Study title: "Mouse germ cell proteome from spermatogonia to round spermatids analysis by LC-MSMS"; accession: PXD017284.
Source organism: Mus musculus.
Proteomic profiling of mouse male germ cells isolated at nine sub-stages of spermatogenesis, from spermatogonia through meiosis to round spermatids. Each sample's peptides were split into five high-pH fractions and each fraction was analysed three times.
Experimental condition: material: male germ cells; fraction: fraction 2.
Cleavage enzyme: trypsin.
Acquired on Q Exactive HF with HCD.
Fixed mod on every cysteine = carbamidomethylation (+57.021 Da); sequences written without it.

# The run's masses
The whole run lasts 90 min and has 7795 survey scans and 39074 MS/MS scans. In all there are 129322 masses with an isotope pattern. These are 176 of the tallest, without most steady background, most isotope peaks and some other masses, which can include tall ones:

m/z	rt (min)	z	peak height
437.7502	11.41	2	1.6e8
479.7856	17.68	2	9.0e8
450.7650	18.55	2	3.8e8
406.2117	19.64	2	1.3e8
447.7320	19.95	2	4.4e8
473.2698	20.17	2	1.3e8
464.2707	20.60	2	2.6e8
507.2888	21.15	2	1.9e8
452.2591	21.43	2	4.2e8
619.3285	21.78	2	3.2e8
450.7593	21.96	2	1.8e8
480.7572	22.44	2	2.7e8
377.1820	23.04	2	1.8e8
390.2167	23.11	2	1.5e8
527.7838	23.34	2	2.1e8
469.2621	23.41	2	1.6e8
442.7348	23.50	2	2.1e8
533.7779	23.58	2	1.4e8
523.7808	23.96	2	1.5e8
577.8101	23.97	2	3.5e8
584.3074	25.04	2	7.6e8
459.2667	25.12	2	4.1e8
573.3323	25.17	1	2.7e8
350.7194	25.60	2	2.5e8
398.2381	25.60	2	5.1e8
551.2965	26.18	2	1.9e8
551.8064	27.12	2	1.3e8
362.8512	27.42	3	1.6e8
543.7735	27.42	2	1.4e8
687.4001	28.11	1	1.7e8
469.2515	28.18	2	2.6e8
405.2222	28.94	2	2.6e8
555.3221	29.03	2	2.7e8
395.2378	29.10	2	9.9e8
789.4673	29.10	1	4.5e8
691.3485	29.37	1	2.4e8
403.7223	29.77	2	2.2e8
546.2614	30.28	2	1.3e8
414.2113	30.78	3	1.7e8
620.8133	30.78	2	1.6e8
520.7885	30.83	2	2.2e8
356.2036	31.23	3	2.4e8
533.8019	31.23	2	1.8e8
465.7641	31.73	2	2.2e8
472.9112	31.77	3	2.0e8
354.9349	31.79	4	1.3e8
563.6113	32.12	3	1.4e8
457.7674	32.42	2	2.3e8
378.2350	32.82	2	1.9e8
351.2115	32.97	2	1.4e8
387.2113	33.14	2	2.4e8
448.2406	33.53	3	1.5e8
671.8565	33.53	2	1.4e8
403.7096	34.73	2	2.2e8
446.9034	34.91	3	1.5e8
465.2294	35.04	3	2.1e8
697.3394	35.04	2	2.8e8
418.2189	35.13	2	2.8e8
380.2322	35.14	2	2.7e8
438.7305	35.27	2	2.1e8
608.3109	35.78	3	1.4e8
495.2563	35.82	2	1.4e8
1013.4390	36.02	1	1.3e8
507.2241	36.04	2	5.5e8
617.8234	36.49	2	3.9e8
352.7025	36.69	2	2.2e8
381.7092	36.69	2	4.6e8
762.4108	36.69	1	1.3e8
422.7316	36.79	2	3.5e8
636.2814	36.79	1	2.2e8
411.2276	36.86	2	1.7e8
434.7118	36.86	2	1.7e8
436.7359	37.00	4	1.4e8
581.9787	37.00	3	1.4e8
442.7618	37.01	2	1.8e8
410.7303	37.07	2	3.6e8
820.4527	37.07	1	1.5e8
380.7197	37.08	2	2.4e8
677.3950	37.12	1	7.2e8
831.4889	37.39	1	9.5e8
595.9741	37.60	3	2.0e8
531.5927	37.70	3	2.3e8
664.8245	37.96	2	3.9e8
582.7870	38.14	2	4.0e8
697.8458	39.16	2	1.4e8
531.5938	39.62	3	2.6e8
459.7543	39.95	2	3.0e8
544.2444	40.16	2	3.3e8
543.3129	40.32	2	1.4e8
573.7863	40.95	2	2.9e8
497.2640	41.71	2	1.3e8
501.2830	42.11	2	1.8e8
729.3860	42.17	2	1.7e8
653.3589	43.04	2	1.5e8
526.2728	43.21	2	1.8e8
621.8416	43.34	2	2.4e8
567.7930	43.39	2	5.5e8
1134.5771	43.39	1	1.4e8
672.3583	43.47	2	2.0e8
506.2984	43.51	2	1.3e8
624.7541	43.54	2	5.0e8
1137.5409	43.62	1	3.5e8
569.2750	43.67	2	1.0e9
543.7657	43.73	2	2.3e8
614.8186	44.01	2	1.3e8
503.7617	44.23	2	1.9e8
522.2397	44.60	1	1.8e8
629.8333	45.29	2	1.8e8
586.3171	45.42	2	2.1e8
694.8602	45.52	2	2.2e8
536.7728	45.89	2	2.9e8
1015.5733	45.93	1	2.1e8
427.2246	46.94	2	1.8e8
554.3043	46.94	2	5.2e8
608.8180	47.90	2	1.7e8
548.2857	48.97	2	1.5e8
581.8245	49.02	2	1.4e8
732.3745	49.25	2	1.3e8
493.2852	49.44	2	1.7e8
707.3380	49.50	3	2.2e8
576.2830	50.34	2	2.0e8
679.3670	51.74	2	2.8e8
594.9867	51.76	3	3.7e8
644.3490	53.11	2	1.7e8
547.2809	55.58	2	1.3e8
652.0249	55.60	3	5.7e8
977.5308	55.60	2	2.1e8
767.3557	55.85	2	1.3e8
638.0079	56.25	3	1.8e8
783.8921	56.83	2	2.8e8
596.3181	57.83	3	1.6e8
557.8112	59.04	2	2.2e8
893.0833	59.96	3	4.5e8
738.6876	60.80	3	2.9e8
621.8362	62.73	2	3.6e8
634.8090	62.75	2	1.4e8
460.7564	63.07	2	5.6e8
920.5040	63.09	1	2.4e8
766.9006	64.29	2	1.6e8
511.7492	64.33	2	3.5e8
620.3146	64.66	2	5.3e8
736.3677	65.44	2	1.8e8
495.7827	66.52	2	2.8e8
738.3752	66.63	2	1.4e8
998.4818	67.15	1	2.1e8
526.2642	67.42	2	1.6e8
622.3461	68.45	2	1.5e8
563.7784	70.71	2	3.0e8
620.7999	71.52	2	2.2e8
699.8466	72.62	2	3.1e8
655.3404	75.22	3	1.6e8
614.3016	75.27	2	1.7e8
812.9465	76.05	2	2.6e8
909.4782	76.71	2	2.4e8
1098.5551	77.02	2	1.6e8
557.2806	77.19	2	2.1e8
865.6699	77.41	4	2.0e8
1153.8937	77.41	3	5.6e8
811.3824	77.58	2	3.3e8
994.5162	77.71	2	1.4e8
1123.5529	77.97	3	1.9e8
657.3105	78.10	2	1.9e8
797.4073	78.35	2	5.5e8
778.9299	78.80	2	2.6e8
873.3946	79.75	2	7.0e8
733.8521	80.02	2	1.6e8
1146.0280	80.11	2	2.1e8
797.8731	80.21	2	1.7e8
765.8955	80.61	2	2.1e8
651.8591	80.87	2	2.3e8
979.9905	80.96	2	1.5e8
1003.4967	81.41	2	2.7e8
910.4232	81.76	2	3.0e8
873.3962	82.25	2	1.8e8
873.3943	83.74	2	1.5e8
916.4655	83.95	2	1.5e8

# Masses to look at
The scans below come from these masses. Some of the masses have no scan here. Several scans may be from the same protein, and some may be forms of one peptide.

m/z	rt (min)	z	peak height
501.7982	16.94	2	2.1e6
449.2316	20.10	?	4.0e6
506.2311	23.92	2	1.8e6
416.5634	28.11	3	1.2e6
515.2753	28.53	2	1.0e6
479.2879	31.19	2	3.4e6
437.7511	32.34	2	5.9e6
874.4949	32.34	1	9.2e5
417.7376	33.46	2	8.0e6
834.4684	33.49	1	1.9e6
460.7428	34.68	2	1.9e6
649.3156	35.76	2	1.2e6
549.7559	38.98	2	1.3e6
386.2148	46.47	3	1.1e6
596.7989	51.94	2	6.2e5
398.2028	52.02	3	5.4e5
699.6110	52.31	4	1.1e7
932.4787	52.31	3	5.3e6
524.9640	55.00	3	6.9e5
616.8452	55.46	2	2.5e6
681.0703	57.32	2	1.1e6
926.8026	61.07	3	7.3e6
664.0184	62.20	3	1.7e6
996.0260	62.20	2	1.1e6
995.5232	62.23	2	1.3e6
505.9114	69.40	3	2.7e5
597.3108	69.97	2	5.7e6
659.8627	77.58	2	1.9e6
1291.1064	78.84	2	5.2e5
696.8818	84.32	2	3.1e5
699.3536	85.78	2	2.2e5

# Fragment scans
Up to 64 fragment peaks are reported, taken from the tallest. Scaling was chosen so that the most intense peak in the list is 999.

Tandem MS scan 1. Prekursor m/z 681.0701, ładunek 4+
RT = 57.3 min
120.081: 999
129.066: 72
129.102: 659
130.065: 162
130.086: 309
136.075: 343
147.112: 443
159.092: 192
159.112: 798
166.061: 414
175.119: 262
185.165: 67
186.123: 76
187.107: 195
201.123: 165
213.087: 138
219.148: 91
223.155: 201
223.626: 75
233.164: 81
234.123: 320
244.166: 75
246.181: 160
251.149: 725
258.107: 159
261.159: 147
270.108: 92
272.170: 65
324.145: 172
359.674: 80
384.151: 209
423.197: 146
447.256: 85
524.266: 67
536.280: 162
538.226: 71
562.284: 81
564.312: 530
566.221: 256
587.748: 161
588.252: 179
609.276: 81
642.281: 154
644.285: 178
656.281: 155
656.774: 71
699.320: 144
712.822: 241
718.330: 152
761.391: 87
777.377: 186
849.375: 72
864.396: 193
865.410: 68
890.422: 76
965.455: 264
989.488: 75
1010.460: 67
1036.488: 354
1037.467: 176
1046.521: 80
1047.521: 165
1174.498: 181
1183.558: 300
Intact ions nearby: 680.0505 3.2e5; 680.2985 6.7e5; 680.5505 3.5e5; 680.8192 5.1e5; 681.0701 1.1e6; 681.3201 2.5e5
Suggested sequence: IHGLDWHPDSEHIFATSSQDNSVK selected as M+1 [99%]
Peaks accounted for: 120.081 (F immonium), 129.102 (y1-H2O), 130.086 (y1-NH3), 147.112 (y1), 159.092 (W immonium), 223.155 (a2), 246.181 (y2), 251.149 (b2), 423.197 (int HGLD), 447.256 (y4), 536.280 (b5), 562.284 (y5), 566.221 (int PDSEH), 644.285 (b11^2), 712.822 (b12^2), 777.377 (y7), 864.396 (y8), 965.455 (y9), 1036.488 (y10), 1183.558 (y11)

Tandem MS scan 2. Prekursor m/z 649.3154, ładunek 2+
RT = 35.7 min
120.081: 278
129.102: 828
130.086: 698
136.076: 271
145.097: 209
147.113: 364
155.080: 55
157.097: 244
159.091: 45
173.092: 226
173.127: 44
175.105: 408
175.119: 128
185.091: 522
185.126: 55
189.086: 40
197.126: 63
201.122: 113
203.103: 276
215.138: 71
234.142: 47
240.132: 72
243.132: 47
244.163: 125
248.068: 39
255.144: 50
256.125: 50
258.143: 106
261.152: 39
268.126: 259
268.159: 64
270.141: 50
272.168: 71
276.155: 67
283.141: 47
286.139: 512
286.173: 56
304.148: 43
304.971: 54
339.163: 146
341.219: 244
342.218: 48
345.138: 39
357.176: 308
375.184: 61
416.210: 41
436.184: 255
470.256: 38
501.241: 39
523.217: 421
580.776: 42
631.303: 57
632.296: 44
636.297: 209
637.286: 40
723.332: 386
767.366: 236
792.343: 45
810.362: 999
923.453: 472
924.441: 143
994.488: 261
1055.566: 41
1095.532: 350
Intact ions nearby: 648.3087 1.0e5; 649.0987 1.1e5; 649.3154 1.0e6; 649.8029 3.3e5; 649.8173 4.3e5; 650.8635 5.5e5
Suggested sequence: TTTALSSLSCEK [99%]
Peaks accounted for: 129.102 (y1-H2O), 130.086 (y1-NH3), 145.097 (int TA-CO), 147.113 (y1), 155.080 (int TA-H2O), 173.092 (int TA), 173.127 (int LS-CO), 175.105 (a2), 185.091 (b2-H2O), 185.126 (int AL), 201.122 (int LS), 203.103 (b2), 248.068 (int SC), 258.143 (y2-H2O), 276.155 (y2), 286.139 (b3-H2O), 286.173 (int TAL), 304.148 (b3), 357.176 (b4-H2O), 375.184 (b4), 436.184 (y3), 470.256 (b5-H2O), 523.217 (y4), 636.297 (y5), 723.332 (y6), 792.343 (y7-H2O), 810.362 (y7), 923.453 (y8), 994.488 (y9), 1095.532 (y10)

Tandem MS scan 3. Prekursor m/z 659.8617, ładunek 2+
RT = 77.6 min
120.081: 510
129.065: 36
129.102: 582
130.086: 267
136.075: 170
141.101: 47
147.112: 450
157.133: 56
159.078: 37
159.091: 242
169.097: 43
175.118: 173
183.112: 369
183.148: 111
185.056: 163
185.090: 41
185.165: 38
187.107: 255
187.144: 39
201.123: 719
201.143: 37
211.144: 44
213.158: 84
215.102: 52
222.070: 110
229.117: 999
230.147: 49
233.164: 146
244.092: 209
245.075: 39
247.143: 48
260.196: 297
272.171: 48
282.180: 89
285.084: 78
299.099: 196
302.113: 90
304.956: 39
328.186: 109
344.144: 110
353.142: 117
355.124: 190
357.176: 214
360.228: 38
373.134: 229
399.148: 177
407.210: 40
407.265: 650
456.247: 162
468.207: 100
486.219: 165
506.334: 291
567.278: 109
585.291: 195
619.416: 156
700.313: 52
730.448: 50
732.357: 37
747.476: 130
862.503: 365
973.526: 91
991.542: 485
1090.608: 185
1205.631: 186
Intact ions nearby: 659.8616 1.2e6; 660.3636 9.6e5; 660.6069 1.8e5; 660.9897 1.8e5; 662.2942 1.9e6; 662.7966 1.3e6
Suggested sequence: LDVEDQLVFLK [99%]
Peaks accounted for: 120.081 (F immonium), 129.102 (y1-H2O), 130.086 (y1-NH3), 147.112 (y1), 185.165 (int LV-CO), 187.107 (int DV-CO), 201.123 (a2), 213.158 (int LV), 215.102 (int DV), 229.117 (b2), 244.092 (int DQ), 245.075 (int ED), 247.143 (int VF), 260.196 (y2), 328.186 (b3), 344.144 (int DVE), 355.124 (int EDQ-H2O), 357.176 (int DQL), 360.228 (int LVF), 373.134 (int EDQ), 407.265 (y3), 456.247 (int DQLV), 486.219 (int EDQL), 506.334 (y4), 619.416 (y5), 700.313 (b6), 730.448 (y6-NH3), 747.476 (y6), 862.503 (y7), 973.526 (y8-H2O), 991.542 (y8), 1090.608 (y9), 1205.631 (y10)

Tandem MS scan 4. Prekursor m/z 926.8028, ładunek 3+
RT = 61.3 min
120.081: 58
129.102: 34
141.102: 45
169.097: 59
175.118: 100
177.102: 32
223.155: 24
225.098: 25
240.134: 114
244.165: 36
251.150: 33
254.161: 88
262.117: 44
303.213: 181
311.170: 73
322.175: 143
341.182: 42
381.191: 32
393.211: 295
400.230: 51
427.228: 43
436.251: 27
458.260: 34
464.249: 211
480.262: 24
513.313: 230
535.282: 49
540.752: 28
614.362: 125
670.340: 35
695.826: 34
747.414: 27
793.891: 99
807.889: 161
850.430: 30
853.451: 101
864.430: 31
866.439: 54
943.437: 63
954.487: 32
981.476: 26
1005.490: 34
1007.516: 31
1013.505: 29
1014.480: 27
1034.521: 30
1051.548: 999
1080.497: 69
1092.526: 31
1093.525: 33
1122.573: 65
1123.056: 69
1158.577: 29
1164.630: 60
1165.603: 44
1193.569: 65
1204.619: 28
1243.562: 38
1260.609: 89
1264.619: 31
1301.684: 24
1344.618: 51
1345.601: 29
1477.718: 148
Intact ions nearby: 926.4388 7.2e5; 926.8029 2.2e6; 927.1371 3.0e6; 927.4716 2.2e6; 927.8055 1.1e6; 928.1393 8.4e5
Suggested sequence: [-17.0265]-QLPAAAPDKTEVTGDHIPTPQDLPQR [99%]
Peaks accounted for: 141.102 (int PA-CO), 169.097 (int PA), 175.118 (y1), 223.155 (int HI-CO), 240.134 (int PAA), 251.150 (int HI), 311.170 (int PAAA), 322.175 (b3), 341.182 (int PDK), 393.211 (b4), 400.230 (y3), 427.228 (y7^2), 436.251 (a5), 458.260 (int KTEV), 464.249 (b5), 513.313 (y4), 535.282 (b6), 670.340 (int PDKTEV), 807.889 (b16^2), 853.451 (y7), 864.430 (b17^2), 954.487 (y8), 1007.516 (y18-H2O^2), 1034.521 (y9-NH3), 1051.548 (y9), 1122.573 (y20^2), 1164.630 (y10), 1204.619 (b12), 1301.684 (y11), 1477.718 (b15)

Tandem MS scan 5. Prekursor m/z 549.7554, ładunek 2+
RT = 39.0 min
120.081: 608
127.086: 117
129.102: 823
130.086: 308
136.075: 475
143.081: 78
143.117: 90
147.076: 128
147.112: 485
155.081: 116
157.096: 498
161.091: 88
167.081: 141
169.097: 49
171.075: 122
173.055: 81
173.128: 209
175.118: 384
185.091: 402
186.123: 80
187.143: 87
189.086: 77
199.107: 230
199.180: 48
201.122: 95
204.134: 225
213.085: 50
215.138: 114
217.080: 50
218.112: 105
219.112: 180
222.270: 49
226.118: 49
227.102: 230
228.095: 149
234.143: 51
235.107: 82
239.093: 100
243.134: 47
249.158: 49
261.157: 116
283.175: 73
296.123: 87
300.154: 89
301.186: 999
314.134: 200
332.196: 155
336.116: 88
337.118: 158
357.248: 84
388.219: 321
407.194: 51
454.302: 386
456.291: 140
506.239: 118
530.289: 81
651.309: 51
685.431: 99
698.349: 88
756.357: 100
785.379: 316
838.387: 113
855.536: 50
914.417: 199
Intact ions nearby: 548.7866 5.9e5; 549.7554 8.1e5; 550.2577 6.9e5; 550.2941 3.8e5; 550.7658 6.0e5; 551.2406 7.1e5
Suggested sequence: SPESYFSPGK [99%]
Peaks accounted for: 120.081 (F immonium), 127.086 (int PG-CO), 129.102 (y1-H2O), 130.086 (y1-NH3), 136.075 (Y immonium), 147.112 (y1), 155.081 (int PG), 157.096 (a2), 167.081 (b2-H2O), 185.091 (b2), 186.123 (y2-H2O), 189.086 (int ES-CO), 199.107 (int PE-CO), 204.134 (y2), 217.080 (int ES), 227.102 (int PE), 235.107 (int FS), 283.175 (y3-H2O), 296.123 (b3-H2O), 301.186 (y3), 314.134 (b3), 388.219 (y4), 506.239 (y9^2), 698.349 (y6), 785.379 (y7), 914.417 (y8)

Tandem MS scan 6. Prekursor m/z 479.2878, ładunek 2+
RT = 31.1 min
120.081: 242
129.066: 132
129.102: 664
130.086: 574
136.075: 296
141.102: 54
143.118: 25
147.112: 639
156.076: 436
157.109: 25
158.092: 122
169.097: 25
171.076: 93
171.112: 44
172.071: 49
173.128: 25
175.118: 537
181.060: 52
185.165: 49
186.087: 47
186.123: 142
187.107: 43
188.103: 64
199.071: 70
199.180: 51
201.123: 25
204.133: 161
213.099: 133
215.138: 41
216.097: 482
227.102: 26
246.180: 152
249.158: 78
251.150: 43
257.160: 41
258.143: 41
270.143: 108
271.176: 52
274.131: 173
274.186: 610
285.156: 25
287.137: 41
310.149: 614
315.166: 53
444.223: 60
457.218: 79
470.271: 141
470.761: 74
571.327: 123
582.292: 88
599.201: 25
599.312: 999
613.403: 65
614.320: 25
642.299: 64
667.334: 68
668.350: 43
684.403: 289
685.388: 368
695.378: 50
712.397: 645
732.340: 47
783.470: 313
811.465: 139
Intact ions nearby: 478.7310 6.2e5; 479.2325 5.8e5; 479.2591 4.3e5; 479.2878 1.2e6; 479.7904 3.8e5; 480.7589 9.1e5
Suggested sequence: RELAELVK [95%]
Peaks accounted for: 129.102 (y1-H2O), 130.086 (y1-NH3), 147.112 (y1), 246.180 (y2), 470.271 (b4), 582.292 (b5-NH3), 599.312 (b5), 684.403 (a6), 712.397 (b6), 783.470 (a7), 811.465 (b7)

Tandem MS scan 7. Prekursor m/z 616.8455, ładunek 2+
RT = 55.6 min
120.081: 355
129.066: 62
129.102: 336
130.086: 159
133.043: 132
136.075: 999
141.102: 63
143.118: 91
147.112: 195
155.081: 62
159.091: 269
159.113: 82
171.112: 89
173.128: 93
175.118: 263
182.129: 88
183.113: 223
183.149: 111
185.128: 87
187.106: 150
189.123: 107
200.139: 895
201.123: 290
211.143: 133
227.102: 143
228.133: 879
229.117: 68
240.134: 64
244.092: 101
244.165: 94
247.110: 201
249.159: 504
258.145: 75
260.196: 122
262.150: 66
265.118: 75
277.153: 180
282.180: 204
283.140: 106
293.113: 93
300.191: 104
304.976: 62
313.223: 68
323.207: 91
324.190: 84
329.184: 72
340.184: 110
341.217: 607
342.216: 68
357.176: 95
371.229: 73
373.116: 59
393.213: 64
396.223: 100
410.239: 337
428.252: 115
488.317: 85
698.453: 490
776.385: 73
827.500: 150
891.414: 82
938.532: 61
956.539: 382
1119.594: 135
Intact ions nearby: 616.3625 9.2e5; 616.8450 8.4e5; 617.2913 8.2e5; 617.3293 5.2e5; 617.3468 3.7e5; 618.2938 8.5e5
Suggested sequence: IYEEPIIISR [99%]
Peaks accounted for: 136.075 (Y immonium), 175.118 (y1), 249.159 (a2), 262.150 (y2), 277.153 (b2), 340.184 (int EPI), 341.217 (y6-NH3^2), 488.317 (y4), 698.453 (y6), 827.500 (y7), 938.532 (y8-H2O), 956.539 (y8), 1119.594 (y9)

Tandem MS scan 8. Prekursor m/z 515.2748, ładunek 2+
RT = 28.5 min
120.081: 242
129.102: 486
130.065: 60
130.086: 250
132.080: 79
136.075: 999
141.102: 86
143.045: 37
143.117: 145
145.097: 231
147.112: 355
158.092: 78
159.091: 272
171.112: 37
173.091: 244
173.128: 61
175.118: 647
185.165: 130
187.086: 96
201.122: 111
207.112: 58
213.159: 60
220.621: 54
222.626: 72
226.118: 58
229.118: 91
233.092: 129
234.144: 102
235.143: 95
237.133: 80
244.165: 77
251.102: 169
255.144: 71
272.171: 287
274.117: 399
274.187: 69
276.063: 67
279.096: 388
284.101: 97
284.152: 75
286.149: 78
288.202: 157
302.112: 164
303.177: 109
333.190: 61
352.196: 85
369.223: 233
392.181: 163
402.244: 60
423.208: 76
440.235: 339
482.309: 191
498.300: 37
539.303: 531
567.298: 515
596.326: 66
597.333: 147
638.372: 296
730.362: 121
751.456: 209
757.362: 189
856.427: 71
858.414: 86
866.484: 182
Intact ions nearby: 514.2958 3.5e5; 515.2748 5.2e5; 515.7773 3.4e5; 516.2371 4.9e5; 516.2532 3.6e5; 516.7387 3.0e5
Suggested sequence: YDLVVHQR [99%]
Peaks accounted for: 136.075 (Y immonium), 158.092 (y1-NH3), 175.118 (y1), 251.102 (a2), 279.096 (b2), 286.149 (y2-NH3), 303.177 (y2), 392.181 (b3), 423.208 (y3-NH3), 440.235 (y3), 539.303 (y4), 638.372 (y5), 751.456 (y6), 866.484 (y7)

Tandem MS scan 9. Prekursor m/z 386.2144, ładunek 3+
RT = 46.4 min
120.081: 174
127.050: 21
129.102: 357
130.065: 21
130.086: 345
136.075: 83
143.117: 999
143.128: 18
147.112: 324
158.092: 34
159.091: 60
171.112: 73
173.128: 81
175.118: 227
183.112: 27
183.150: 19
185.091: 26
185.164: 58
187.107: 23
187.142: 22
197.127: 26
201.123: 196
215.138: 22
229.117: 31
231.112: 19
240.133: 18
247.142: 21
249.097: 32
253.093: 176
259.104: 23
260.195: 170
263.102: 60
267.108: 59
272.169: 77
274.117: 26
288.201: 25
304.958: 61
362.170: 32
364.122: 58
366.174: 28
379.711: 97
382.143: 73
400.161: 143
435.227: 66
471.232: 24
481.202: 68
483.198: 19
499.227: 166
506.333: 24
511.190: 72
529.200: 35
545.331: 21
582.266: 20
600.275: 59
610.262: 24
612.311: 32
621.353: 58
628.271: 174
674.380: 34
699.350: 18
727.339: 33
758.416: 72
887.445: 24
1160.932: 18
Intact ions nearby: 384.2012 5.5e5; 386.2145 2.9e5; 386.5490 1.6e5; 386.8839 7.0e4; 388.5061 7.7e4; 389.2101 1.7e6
Suggested sequence: GIVEHDFVIK [99%]
Peaks accounted for: 120.081 (F immonium), 129.102 (y1-H2O), 130.086 (y1-NH3), 143.117 (a2), 147.112 (y1), 171.112 (b2), 201.123 (int VE-CO), 229.117 (int VE), 247.142 (int FV), 249.097 (int EH-H2O), 253.093 (int HD), 260.195 (y2), 263.102 (int DF), 267.108 (int EH), 362.170 (int DFV), 366.174 (int VEH), 379.711 (y6^2), 400.161 (int HDF), 435.227 (y7-H2O^2), 481.202 (int VEHD), 499.227 (int HDFV), 506.333 (y4), 529.200 (int EHDF), 621.353 (y5), 758.416 (y6)

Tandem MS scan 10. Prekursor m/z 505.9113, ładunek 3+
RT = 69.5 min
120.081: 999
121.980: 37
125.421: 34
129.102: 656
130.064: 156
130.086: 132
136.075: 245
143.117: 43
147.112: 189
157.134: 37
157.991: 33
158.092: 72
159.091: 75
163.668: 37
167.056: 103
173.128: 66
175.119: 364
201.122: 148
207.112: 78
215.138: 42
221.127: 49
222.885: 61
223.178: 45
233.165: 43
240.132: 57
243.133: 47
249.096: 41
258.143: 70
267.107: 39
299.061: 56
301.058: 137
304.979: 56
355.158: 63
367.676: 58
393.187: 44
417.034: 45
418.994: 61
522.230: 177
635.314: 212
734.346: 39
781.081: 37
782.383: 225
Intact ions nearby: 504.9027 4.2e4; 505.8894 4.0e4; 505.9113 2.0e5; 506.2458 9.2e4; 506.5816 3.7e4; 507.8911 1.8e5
Suggested sequence: [-17.0265]-QKDIEHFLEMSR [99%]
Peaks accounted for: 120.081 (F immonium), 158.092 (y1-NH3), 175.119 (y1), 215.138 (int IE-CO), 240.132 (b2), 243.133 (int IE), 249.096 (int EH-H2O), 267.107 (int EH), 355.158 (b3), 367.676 (b6^2), 393.187 (y3), 522.230 (y4), 635.314 (y5), 734.346 (b6), 782.383 (y6)

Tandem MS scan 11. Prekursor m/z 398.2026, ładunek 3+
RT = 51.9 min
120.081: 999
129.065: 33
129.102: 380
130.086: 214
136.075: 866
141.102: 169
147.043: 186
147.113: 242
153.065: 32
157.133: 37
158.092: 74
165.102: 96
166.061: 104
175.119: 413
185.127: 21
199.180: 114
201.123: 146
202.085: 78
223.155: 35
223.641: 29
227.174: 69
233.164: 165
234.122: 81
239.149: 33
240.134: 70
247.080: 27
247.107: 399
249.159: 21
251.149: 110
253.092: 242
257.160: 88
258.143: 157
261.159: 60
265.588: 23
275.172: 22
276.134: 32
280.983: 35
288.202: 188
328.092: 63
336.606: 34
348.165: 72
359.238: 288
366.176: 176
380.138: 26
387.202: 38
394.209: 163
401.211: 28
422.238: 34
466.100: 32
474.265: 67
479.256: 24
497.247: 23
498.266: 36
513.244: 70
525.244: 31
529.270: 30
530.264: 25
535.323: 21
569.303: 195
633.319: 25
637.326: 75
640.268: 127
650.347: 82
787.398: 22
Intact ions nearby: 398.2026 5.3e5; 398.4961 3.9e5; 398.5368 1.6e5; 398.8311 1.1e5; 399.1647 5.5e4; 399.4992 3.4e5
Suggested sequence: EYIHDLFQK [99%]
Peaks accounted for: 120.081 (F immonium), 129.102 (y1-H2O), 130.086 (y1-NH3), 136.075 (Y immonium), 147.113 (y1), 257.160 (y2-H2O), 258.143 (y2-NH3), 275.172 (y2), 366.176 (int IHD), 394.209 (y6^2), 422.238 (y3), 513.244 (int HDLF), 525.244 (b4-H2O), 535.323 (y4), 633.319 (y5-NH3), 640.268 (b5-H2O), 650.347 (y5), 787.398 (y6)

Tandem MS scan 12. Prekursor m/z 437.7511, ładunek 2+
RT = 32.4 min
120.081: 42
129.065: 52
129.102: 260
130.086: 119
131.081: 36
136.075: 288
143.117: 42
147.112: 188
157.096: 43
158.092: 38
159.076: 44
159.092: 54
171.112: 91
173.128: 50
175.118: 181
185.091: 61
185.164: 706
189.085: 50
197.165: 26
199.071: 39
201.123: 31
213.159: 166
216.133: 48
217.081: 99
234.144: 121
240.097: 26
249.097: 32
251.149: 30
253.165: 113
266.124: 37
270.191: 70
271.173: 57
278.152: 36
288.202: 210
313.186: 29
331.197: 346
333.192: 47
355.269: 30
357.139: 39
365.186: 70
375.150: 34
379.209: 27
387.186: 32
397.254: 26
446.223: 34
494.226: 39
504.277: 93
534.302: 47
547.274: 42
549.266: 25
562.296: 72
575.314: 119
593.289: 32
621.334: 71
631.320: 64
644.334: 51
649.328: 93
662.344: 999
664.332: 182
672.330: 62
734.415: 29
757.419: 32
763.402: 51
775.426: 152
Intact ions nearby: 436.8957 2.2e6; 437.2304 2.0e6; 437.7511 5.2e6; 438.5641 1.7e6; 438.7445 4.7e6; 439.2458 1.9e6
Suggested sequence: VLSASELR [99%]
Peaks accounted for: 131.081 (int SA-CO), 158.092 (y1-NH3), 159.076 (int SA), 173.128 (int LS-CO), 175.118 (y1), 185.164 (a2), 189.085 (int SE-CO), 199.071 (int SE-H2O), 201.123 (int LS), 213.159 (b2), 217.081 (int SE), 271.173 (y2-NH3), 288.202 (y2), 375.150 (int SASE), 379.209 (y7-H2O^2), 504.277 (y4), 575.314 (y5), 644.334 (y6-H2O), 662.344 (y6), 757.419 (y7-H2O), 775.426 (y7)
Likely interfering peptide: IRYESLTDPSK (3+, m/z 436.90): 147.112 (y1), 234.144 (y2), 270.191 (b2), 331.197 (y3), 446.223 (y4), 547.274 (y5), 562.296 (b4), 649.328 (b5)

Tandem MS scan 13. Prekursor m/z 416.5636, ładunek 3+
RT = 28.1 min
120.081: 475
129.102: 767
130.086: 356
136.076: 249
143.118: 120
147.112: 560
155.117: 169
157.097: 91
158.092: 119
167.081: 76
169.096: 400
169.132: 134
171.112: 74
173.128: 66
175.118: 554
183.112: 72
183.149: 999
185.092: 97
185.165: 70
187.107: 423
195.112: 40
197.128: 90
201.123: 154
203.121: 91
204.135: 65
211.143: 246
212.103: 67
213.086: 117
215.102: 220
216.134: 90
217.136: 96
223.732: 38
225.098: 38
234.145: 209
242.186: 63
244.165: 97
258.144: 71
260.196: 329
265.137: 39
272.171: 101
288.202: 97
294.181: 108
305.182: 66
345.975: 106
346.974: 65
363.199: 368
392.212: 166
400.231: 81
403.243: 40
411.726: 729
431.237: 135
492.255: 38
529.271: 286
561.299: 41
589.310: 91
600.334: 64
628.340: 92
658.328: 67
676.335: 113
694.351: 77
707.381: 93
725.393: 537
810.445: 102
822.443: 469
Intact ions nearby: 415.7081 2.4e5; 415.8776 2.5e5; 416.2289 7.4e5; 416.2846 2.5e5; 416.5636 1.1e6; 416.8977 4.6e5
Suggested sequence: VDPLPPVHSASK selected as M+1 [99%]
Peaks accounted for: 129.102 (y1-H2O), 130.086 (y1-NH3), 147.112 (y1), 187.107 (a2), 215.102 (b2), 216.134 (y2-H2O), 234.145 (y2), 265.137 (y5^2), 294.181 (int PPV), 305.182 (y3), 363.199 (y7^2), 392.212 (y4), 411.726 (y8^2), 431.237 (int PPVH), 492.255 (int PVHSA), 529.271 (y5), 589.310 (int PPVHSA), 628.340 (y6), 707.381 (y7-H2O), 725.393 (y7), 822.443 (y8)

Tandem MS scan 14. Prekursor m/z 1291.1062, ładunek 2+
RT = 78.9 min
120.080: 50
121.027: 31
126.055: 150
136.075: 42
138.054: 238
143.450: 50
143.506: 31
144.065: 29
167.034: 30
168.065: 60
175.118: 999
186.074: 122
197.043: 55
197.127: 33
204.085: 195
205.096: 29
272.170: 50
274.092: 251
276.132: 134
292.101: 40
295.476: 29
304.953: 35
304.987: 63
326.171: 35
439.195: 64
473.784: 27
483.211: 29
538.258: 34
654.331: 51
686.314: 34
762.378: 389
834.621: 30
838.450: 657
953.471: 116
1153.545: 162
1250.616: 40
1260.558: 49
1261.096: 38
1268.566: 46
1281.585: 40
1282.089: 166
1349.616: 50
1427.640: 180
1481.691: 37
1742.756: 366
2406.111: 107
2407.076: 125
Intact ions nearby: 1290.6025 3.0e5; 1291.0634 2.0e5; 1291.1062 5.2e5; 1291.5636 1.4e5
Suggested sequence: GFAYVQFEDVRDAEDALHNLDR selected as M+1 [99%]
Peaks accounted for: 120.080 (F immonium), 136.075 (Y immonium), 175.118 (y1), 205.096 (b2), 276.132 (b3), 439.195 (b4), 538.258 (b5), 654.331 (y5), 762.378 (y13^2), 838.450 (y7), 953.471 (y8), 1153.545 (y10), 1268.566 (y11), 1281.585 (precursor-H2O^2), 1282.089 (precursor-NH3^2), 1427.640 (b12), 1742.756 (b15), 2406.111 (b21)

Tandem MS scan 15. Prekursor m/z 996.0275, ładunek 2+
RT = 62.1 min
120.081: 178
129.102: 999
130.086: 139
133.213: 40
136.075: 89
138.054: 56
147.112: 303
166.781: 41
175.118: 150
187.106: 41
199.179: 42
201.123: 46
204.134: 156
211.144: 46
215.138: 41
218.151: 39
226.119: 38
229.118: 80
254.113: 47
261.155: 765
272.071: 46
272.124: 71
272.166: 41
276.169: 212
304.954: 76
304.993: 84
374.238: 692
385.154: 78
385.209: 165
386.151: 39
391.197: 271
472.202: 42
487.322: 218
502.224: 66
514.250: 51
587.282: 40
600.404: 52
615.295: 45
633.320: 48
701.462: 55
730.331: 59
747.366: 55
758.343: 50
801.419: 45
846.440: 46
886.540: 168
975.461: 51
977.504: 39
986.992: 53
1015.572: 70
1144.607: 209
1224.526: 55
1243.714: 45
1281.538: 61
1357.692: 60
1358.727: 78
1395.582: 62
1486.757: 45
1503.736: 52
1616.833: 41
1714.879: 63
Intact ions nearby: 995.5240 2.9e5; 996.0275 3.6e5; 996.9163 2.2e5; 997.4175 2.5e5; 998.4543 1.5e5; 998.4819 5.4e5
Suggested sequence: FKDLENVEEGQTLIIGGK selected as M+1 [99%]
Peaks accounted for: 120.081 (F immonium), 129.102 (y1-H2O), 130.086 (y1-NH3), 147.112 (y1), 187.106 (y2-NH3), 201.123 (int DL-CO), 204.134 (y2), 215.138 (int TL), 229.118 (int DL), 261.155 (y3), 276.169 (b2), 374.238 (y4), 391.197 (b3), 472.202 (int DLEN), 487.322 (y5), 600.404 (y6), 633.320 (b5), 701.462 (y7), 730.331 (b6-NH3), 747.366 (b6), 846.440 (b7), 886.540 (y9), 975.461 (b8), 1015.572 (y10), 1144.607 (y11), 1486.757 (y14), 1503.736 (b13), 1616.833 (b14), 1714.879 (y16)

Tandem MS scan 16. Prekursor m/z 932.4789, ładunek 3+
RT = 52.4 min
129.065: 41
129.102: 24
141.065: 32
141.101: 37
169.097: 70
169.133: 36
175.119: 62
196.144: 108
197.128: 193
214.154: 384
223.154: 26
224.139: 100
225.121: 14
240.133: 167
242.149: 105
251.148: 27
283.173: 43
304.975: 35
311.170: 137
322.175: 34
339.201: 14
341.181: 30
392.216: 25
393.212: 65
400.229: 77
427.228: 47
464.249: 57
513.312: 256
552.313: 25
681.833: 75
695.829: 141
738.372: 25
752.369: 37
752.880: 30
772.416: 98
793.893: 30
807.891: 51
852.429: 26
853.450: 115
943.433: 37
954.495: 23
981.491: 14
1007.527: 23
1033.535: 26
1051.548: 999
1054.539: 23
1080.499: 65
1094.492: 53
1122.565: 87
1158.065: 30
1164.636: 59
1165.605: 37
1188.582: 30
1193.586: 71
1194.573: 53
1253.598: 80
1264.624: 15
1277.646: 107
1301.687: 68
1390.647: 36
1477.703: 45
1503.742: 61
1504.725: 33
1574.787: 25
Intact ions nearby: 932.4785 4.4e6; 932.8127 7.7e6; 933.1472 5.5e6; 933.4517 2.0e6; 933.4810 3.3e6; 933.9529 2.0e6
Compared with scan 4, this peptide measures about 17.03 Da heavier. Recurring here: that scan's y3, y4, y7, y7^2, y8, y9, y10 and y11. Moved by the same mass: scan 4's b3 to 339.201, b6 to 552.313.
Suggested sequence: QLPAAAPDKTEVTGDHIPTPQDLPQR [99%]
Peaks accounted for: 141.101 (int PA-CO), 169.097 (int PA), 175.119 (y1), 214.154 (a2), 223.154 (int HI-CO), 224.139 (b2-H2O), 225.121 (b2-NH3), 240.133 (int PAA), 242.149 (b2), 251.148 (int HI), 311.170 (int PAAA), 322.175 (b3-NH3), 339.201 (b3), 341.181 (int PDK), 393.212 (b4-NH3), 400.229 (y3), 427.228 (y7^2), 464.249 (b5-NH3), 513.312 (y4), 552.313 (b6), 807.891 (b16-NH3^2), 853.450 (y7), 954.495 (y8), 1033.535 (y9-H2O), 1051.548 (y9), 1122.565 (b11), 1164.636 (y10), 1277.646 (y24^2), 1301.687 (y11), 1477.703 (b15-NH3), 1574.787 (y14)
Likely interfering peptide: SPDGAHLTWEPPSVTSGK (2+, m/z 933.45): 392.216 (y4), 772.416 (y8), 1094.492 (b10), 1188.582 (y11)

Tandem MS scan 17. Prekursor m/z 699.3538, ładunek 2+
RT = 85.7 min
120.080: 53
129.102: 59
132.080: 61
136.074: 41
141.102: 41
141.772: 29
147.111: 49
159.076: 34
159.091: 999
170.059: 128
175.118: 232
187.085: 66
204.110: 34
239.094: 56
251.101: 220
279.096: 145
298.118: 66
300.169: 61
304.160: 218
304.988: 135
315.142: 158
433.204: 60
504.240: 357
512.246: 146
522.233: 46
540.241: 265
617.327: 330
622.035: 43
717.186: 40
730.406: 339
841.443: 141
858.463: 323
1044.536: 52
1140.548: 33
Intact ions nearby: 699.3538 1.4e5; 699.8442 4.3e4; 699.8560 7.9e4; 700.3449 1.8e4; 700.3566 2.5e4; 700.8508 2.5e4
Suggested sequence: [-17.0265]-QELWQLLAEER [99%]
Peaks accounted for: 159.091 (W immonium), 175.118 (y1), 300.169 (int LW), 304.160 (y2), 315.142 (int WQ), 433.204 (y3), 504.240 (y4), 512.246 (a4), 522.233 (b4-H2O), 540.241 (b4), 617.327 (y5), 730.406 (y6), 841.443 (y7-NH3), 858.463 (y7), 1044.536 (y8)

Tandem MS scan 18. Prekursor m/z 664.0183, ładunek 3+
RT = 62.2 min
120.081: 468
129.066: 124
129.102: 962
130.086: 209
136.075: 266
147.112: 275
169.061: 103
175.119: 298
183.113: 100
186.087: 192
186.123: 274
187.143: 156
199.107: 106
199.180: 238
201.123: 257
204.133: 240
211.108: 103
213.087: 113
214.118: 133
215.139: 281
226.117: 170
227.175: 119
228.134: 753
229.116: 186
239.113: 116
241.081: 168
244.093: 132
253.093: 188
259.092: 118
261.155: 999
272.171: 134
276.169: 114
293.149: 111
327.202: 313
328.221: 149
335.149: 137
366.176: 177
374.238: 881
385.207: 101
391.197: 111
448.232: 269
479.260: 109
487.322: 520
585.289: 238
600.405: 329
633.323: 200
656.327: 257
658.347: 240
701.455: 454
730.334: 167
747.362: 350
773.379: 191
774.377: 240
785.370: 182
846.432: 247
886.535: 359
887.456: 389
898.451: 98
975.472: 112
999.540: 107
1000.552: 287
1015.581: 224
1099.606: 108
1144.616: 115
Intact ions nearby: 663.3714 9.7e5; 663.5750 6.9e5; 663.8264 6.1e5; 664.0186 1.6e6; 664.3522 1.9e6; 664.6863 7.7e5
Suggested sequence: FKDLENVEEGQTLIIGGK [99%]
Peaks accounted for: 120.081 (F immonium), 129.102 (y1-H2O), 130.086 (y1-NH3), 147.112 (y1), 186.087 (int GQ), 186.123 (y2-H2O), 187.143 (int TL-CO), 199.180 (int LI-CO), 201.123 (int DL-CO), 204.133 (y2), 214.118 (int NV), 215.139 (int TL), 227.175 (int LI), 228.134 (int IGG), 229.116 (int DL), 241.081 (int EE-H2O), 244.093 (int EN), 259.092 (int EE), 261.155 (y3), 276.169 (b2), 328.221 (int TLI), 374.238 (y4), 391.197 (b3), 487.322 (y5), 600.405 (y6), 633.323 (b5), 658.347 (precursor-NH3^3), 701.455 (y7), 730.334 (b6-NH3), 747.362 (b6), 846.432 (b7), 886.535 (y9), 975.472 (b8), 1015.581 (y10), 1144.616 (y11)

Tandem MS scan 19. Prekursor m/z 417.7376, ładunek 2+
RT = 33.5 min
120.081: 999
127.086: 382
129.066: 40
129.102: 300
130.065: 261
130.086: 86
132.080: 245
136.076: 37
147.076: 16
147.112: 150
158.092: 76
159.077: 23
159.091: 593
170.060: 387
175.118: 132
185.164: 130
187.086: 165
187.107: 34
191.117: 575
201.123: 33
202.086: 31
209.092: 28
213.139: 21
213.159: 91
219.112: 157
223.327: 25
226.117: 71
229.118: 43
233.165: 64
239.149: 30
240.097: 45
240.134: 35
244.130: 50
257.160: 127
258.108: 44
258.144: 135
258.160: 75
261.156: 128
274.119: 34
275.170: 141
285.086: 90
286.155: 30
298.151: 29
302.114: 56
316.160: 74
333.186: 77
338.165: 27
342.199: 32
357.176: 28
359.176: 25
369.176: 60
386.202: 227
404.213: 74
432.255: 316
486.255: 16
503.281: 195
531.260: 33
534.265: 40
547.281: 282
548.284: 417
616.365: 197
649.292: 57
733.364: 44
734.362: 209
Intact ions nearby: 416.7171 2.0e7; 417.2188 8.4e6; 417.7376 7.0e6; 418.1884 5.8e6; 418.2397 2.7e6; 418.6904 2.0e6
Suggested sequence: AFLVEQK [99%]
Peaks accounted for: 120.081 (F immonium), 129.102 (y1-H2O), 130.086 (y1-NH3), 147.112 (y1), 191.117 (a2), 219.112 (b2), 257.160 (y2-H2O), 258.144 (y2-NH3), 275.170 (y2), 342.199 (int LVE), 357.176 (int VEQ), 386.202 (y3-H2O), 404.213 (y3), 486.255 (y4-NH3), 503.281 (y4), 616.365 (y5)

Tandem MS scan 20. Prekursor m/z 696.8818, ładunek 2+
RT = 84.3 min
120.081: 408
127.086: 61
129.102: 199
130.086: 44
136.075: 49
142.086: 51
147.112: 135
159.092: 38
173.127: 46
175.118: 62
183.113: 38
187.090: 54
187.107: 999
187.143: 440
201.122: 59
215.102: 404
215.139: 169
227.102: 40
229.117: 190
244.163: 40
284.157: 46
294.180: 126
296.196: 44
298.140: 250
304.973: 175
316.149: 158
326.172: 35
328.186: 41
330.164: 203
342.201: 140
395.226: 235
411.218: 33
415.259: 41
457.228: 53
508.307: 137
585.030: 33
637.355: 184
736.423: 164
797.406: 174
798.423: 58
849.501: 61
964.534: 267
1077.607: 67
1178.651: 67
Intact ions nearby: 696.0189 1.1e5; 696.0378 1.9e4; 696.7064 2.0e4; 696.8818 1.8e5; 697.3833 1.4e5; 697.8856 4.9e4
Suggested sequence: DVTLDLVELTFK [99%]
Peaks accounted for: 120.081 (F immonium), 129.102 (y1-H2O), 130.086 (y1-NH3), 147.112 (y1), 173.127 (int VT-CO), 183.113 (int VT-H2O), 187.107 (a2), 187.143 (int TL-CO), 201.122 (int VT), 215.102 (b2), 215.139 (int TL), 229.117 (int LD), 294.180 (y2), 298.140 (b3-H2O), 316.149 (b3), 328.186 (int DLV), 330.164 (int TLD), 342.201 (int LDL), 395.226 (y3), 411.218 (b4-H2O), 457.228 (int DLVE), 508.307 (y4), 637.355 (y5), 736.423 (y6), 849.501 (y7), 964.534 (y8), 1077.607 (y9), 1178.651 (y10)

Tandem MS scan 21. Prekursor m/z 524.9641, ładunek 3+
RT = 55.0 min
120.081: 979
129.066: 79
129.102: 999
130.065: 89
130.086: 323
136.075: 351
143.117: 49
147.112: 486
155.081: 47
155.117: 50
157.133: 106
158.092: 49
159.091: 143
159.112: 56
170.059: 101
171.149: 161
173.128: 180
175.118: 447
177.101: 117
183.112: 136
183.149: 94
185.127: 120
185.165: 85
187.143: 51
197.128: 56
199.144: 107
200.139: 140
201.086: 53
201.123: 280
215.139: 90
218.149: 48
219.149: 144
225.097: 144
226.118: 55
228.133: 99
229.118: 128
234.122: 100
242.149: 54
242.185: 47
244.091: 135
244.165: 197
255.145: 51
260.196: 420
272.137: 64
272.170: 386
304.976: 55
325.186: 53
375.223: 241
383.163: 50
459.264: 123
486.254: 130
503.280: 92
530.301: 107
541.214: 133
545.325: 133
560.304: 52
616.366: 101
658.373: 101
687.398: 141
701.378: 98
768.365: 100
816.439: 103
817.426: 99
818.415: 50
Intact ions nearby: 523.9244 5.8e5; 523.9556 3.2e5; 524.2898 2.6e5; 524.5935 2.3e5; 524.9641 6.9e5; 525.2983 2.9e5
Suggested sequence: IKDLSTVEALQN[+0.9840]LK [99%]
Peaks accounted for: 129.102 (y1-H2O), 130.086 (y1-NH3), 147.112 (y1), 242.185 (b2), 260.196 (y2), 375.223 (y3), 486.254 (y4-NH3), 503.280 (y4), 616.366 (y5), 658.373 (b6), 687.398 (y6), 816.439 (y7)

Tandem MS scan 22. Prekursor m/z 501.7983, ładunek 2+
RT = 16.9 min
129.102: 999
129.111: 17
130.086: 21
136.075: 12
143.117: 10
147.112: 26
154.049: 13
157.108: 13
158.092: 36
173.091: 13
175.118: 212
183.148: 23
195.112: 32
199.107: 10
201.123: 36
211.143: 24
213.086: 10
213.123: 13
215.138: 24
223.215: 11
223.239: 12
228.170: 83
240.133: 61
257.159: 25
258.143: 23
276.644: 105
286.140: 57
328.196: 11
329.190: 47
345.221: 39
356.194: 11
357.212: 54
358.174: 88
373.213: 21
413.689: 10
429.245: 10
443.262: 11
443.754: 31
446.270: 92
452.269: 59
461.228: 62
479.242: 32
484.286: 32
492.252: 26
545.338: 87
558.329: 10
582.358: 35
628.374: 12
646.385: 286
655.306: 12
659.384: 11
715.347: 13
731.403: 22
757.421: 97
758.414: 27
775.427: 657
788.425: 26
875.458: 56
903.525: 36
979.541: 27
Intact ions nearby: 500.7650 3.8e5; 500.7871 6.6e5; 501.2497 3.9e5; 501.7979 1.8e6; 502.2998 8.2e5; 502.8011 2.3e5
Suggested sequence: VKETVTAVR [99%]
Peaks accounted for: 129.111 (R immonium), 157.108 (y1-H2O), 158.092 (y1-NH3), 173.091 (int TA), 175.118 (y1), 201.123 (int TV), 211.143 (b2-NH3), 228.170 (b2), 240.133 (int KE-H2O), 257.159 (y2-NH3), 258.143 (int KE), 328.196 (y3-NH3), 345.221 (y3), 357.212 (b3), 429.245 (y4-NH3), 443.262 (y8-H2O^2), 443.754 (y8-NH3^2), 446.270 (y4), 452.269 (y8^2), 545.338 (y5), 628.374 (y6-H2O), 646.385 (y6), 757.421 (y7-H2O), 775.427 (y7), 903.525 (y8)

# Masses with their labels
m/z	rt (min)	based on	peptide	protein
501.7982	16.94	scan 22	VKETVTAVR	Haus6
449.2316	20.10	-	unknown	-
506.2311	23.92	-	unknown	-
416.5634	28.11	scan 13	VDPLPPVHSASK selected as M+1	Rad54b
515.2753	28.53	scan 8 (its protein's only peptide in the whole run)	YDLVVHQR	Znf672 (rests on one peptide)
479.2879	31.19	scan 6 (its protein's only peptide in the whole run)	RELAELVK	Meaf6 (rests on one peptide)
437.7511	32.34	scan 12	VLSASELR	Tsen54
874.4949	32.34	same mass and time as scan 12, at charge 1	VLSASELR	Tsen54
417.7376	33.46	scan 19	AFLVEQK	Haus6
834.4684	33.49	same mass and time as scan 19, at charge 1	AFLVEQK	Haus6
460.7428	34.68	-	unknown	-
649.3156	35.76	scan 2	TTTALSSLSCEK	Rad54b
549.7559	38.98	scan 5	SPESYFSPGK	Trank1
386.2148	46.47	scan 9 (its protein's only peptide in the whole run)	GIVEHDFVIK	Gna12 (rests on one peptide)
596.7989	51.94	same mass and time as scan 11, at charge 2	EYIHDLFQK	Trank1
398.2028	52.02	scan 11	EYIHDLFQK	Trank1
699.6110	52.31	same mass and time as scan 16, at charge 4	QLPAAAPDKTEVTGDHIPTPQDLPQR	Arpp19
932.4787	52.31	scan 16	QLPAAAPDKTEVTGDHIPTPQDLPQR	Arpp19
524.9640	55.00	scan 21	IKDLSTVEALQN[+0.9840]LK	Anp32e
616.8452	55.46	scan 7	IYEEPIIISR	Rad54b
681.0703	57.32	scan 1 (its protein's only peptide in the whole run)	IHGLDWHPDSEHIFATSSQDNSVK selected as M+1	Wdr59 (rests on one peptide)
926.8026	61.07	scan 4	[-17.0265]-QLPAAAPDKTEVTGDHIPTPQDLPQR	Arpp19
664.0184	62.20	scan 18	FKDLENVEEGQTLIIGGK	Rad54b
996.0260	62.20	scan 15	FKDLENVEEGQTLIIGGK selected as M+1	Rad54b
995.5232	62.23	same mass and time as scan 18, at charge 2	FKDLENVEEGQTLIIGGK	Rad54b
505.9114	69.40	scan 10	[-17.0265]-QKDIEHFLEMSR	Strip2
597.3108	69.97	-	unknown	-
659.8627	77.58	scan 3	LDVEDQLVFLK	Trank1
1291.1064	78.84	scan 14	GFAYVQFEDVRDAEDALHNLDR selected as M+1	Srsf10
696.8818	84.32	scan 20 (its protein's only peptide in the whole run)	DVTLDLVELTFK	Depdc5 (rests on one peptide)
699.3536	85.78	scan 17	[-17.0265]-QELWQLLAEER	Tsen54

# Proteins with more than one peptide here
- Scans 2, 7, 13, 15 and 18: 4 peptides of DNA repair and recombination protein RAD54B (Rad54b, Q6PFE3). These scans cover residues 77-88, 153-170, 421-432 and 469-478 of its 886 residues.
- Scans 3, 5 and 11: 3 peptides of TPR and ankyrin repeat-containing protein 1 (Trank1, Q8BV79). These scans cover residues 1963-1973, 2338-2346 and 2808-2817 of its 2999 residues.
- Scans 12 and 17: 2 peptides of tRNA-splicing endonuclease subunit Sen54 (Tsen54, Q8C2A2). These scans cover residues 17-24 and 60-70 of its 525 residues.
- Scans 19 and 22: 2 peptides of HAUS augmin-like complex, subunit 6 (Haus6, Q6NV99). These scans cover residues 357-365 and 894-900 of its 933 residues.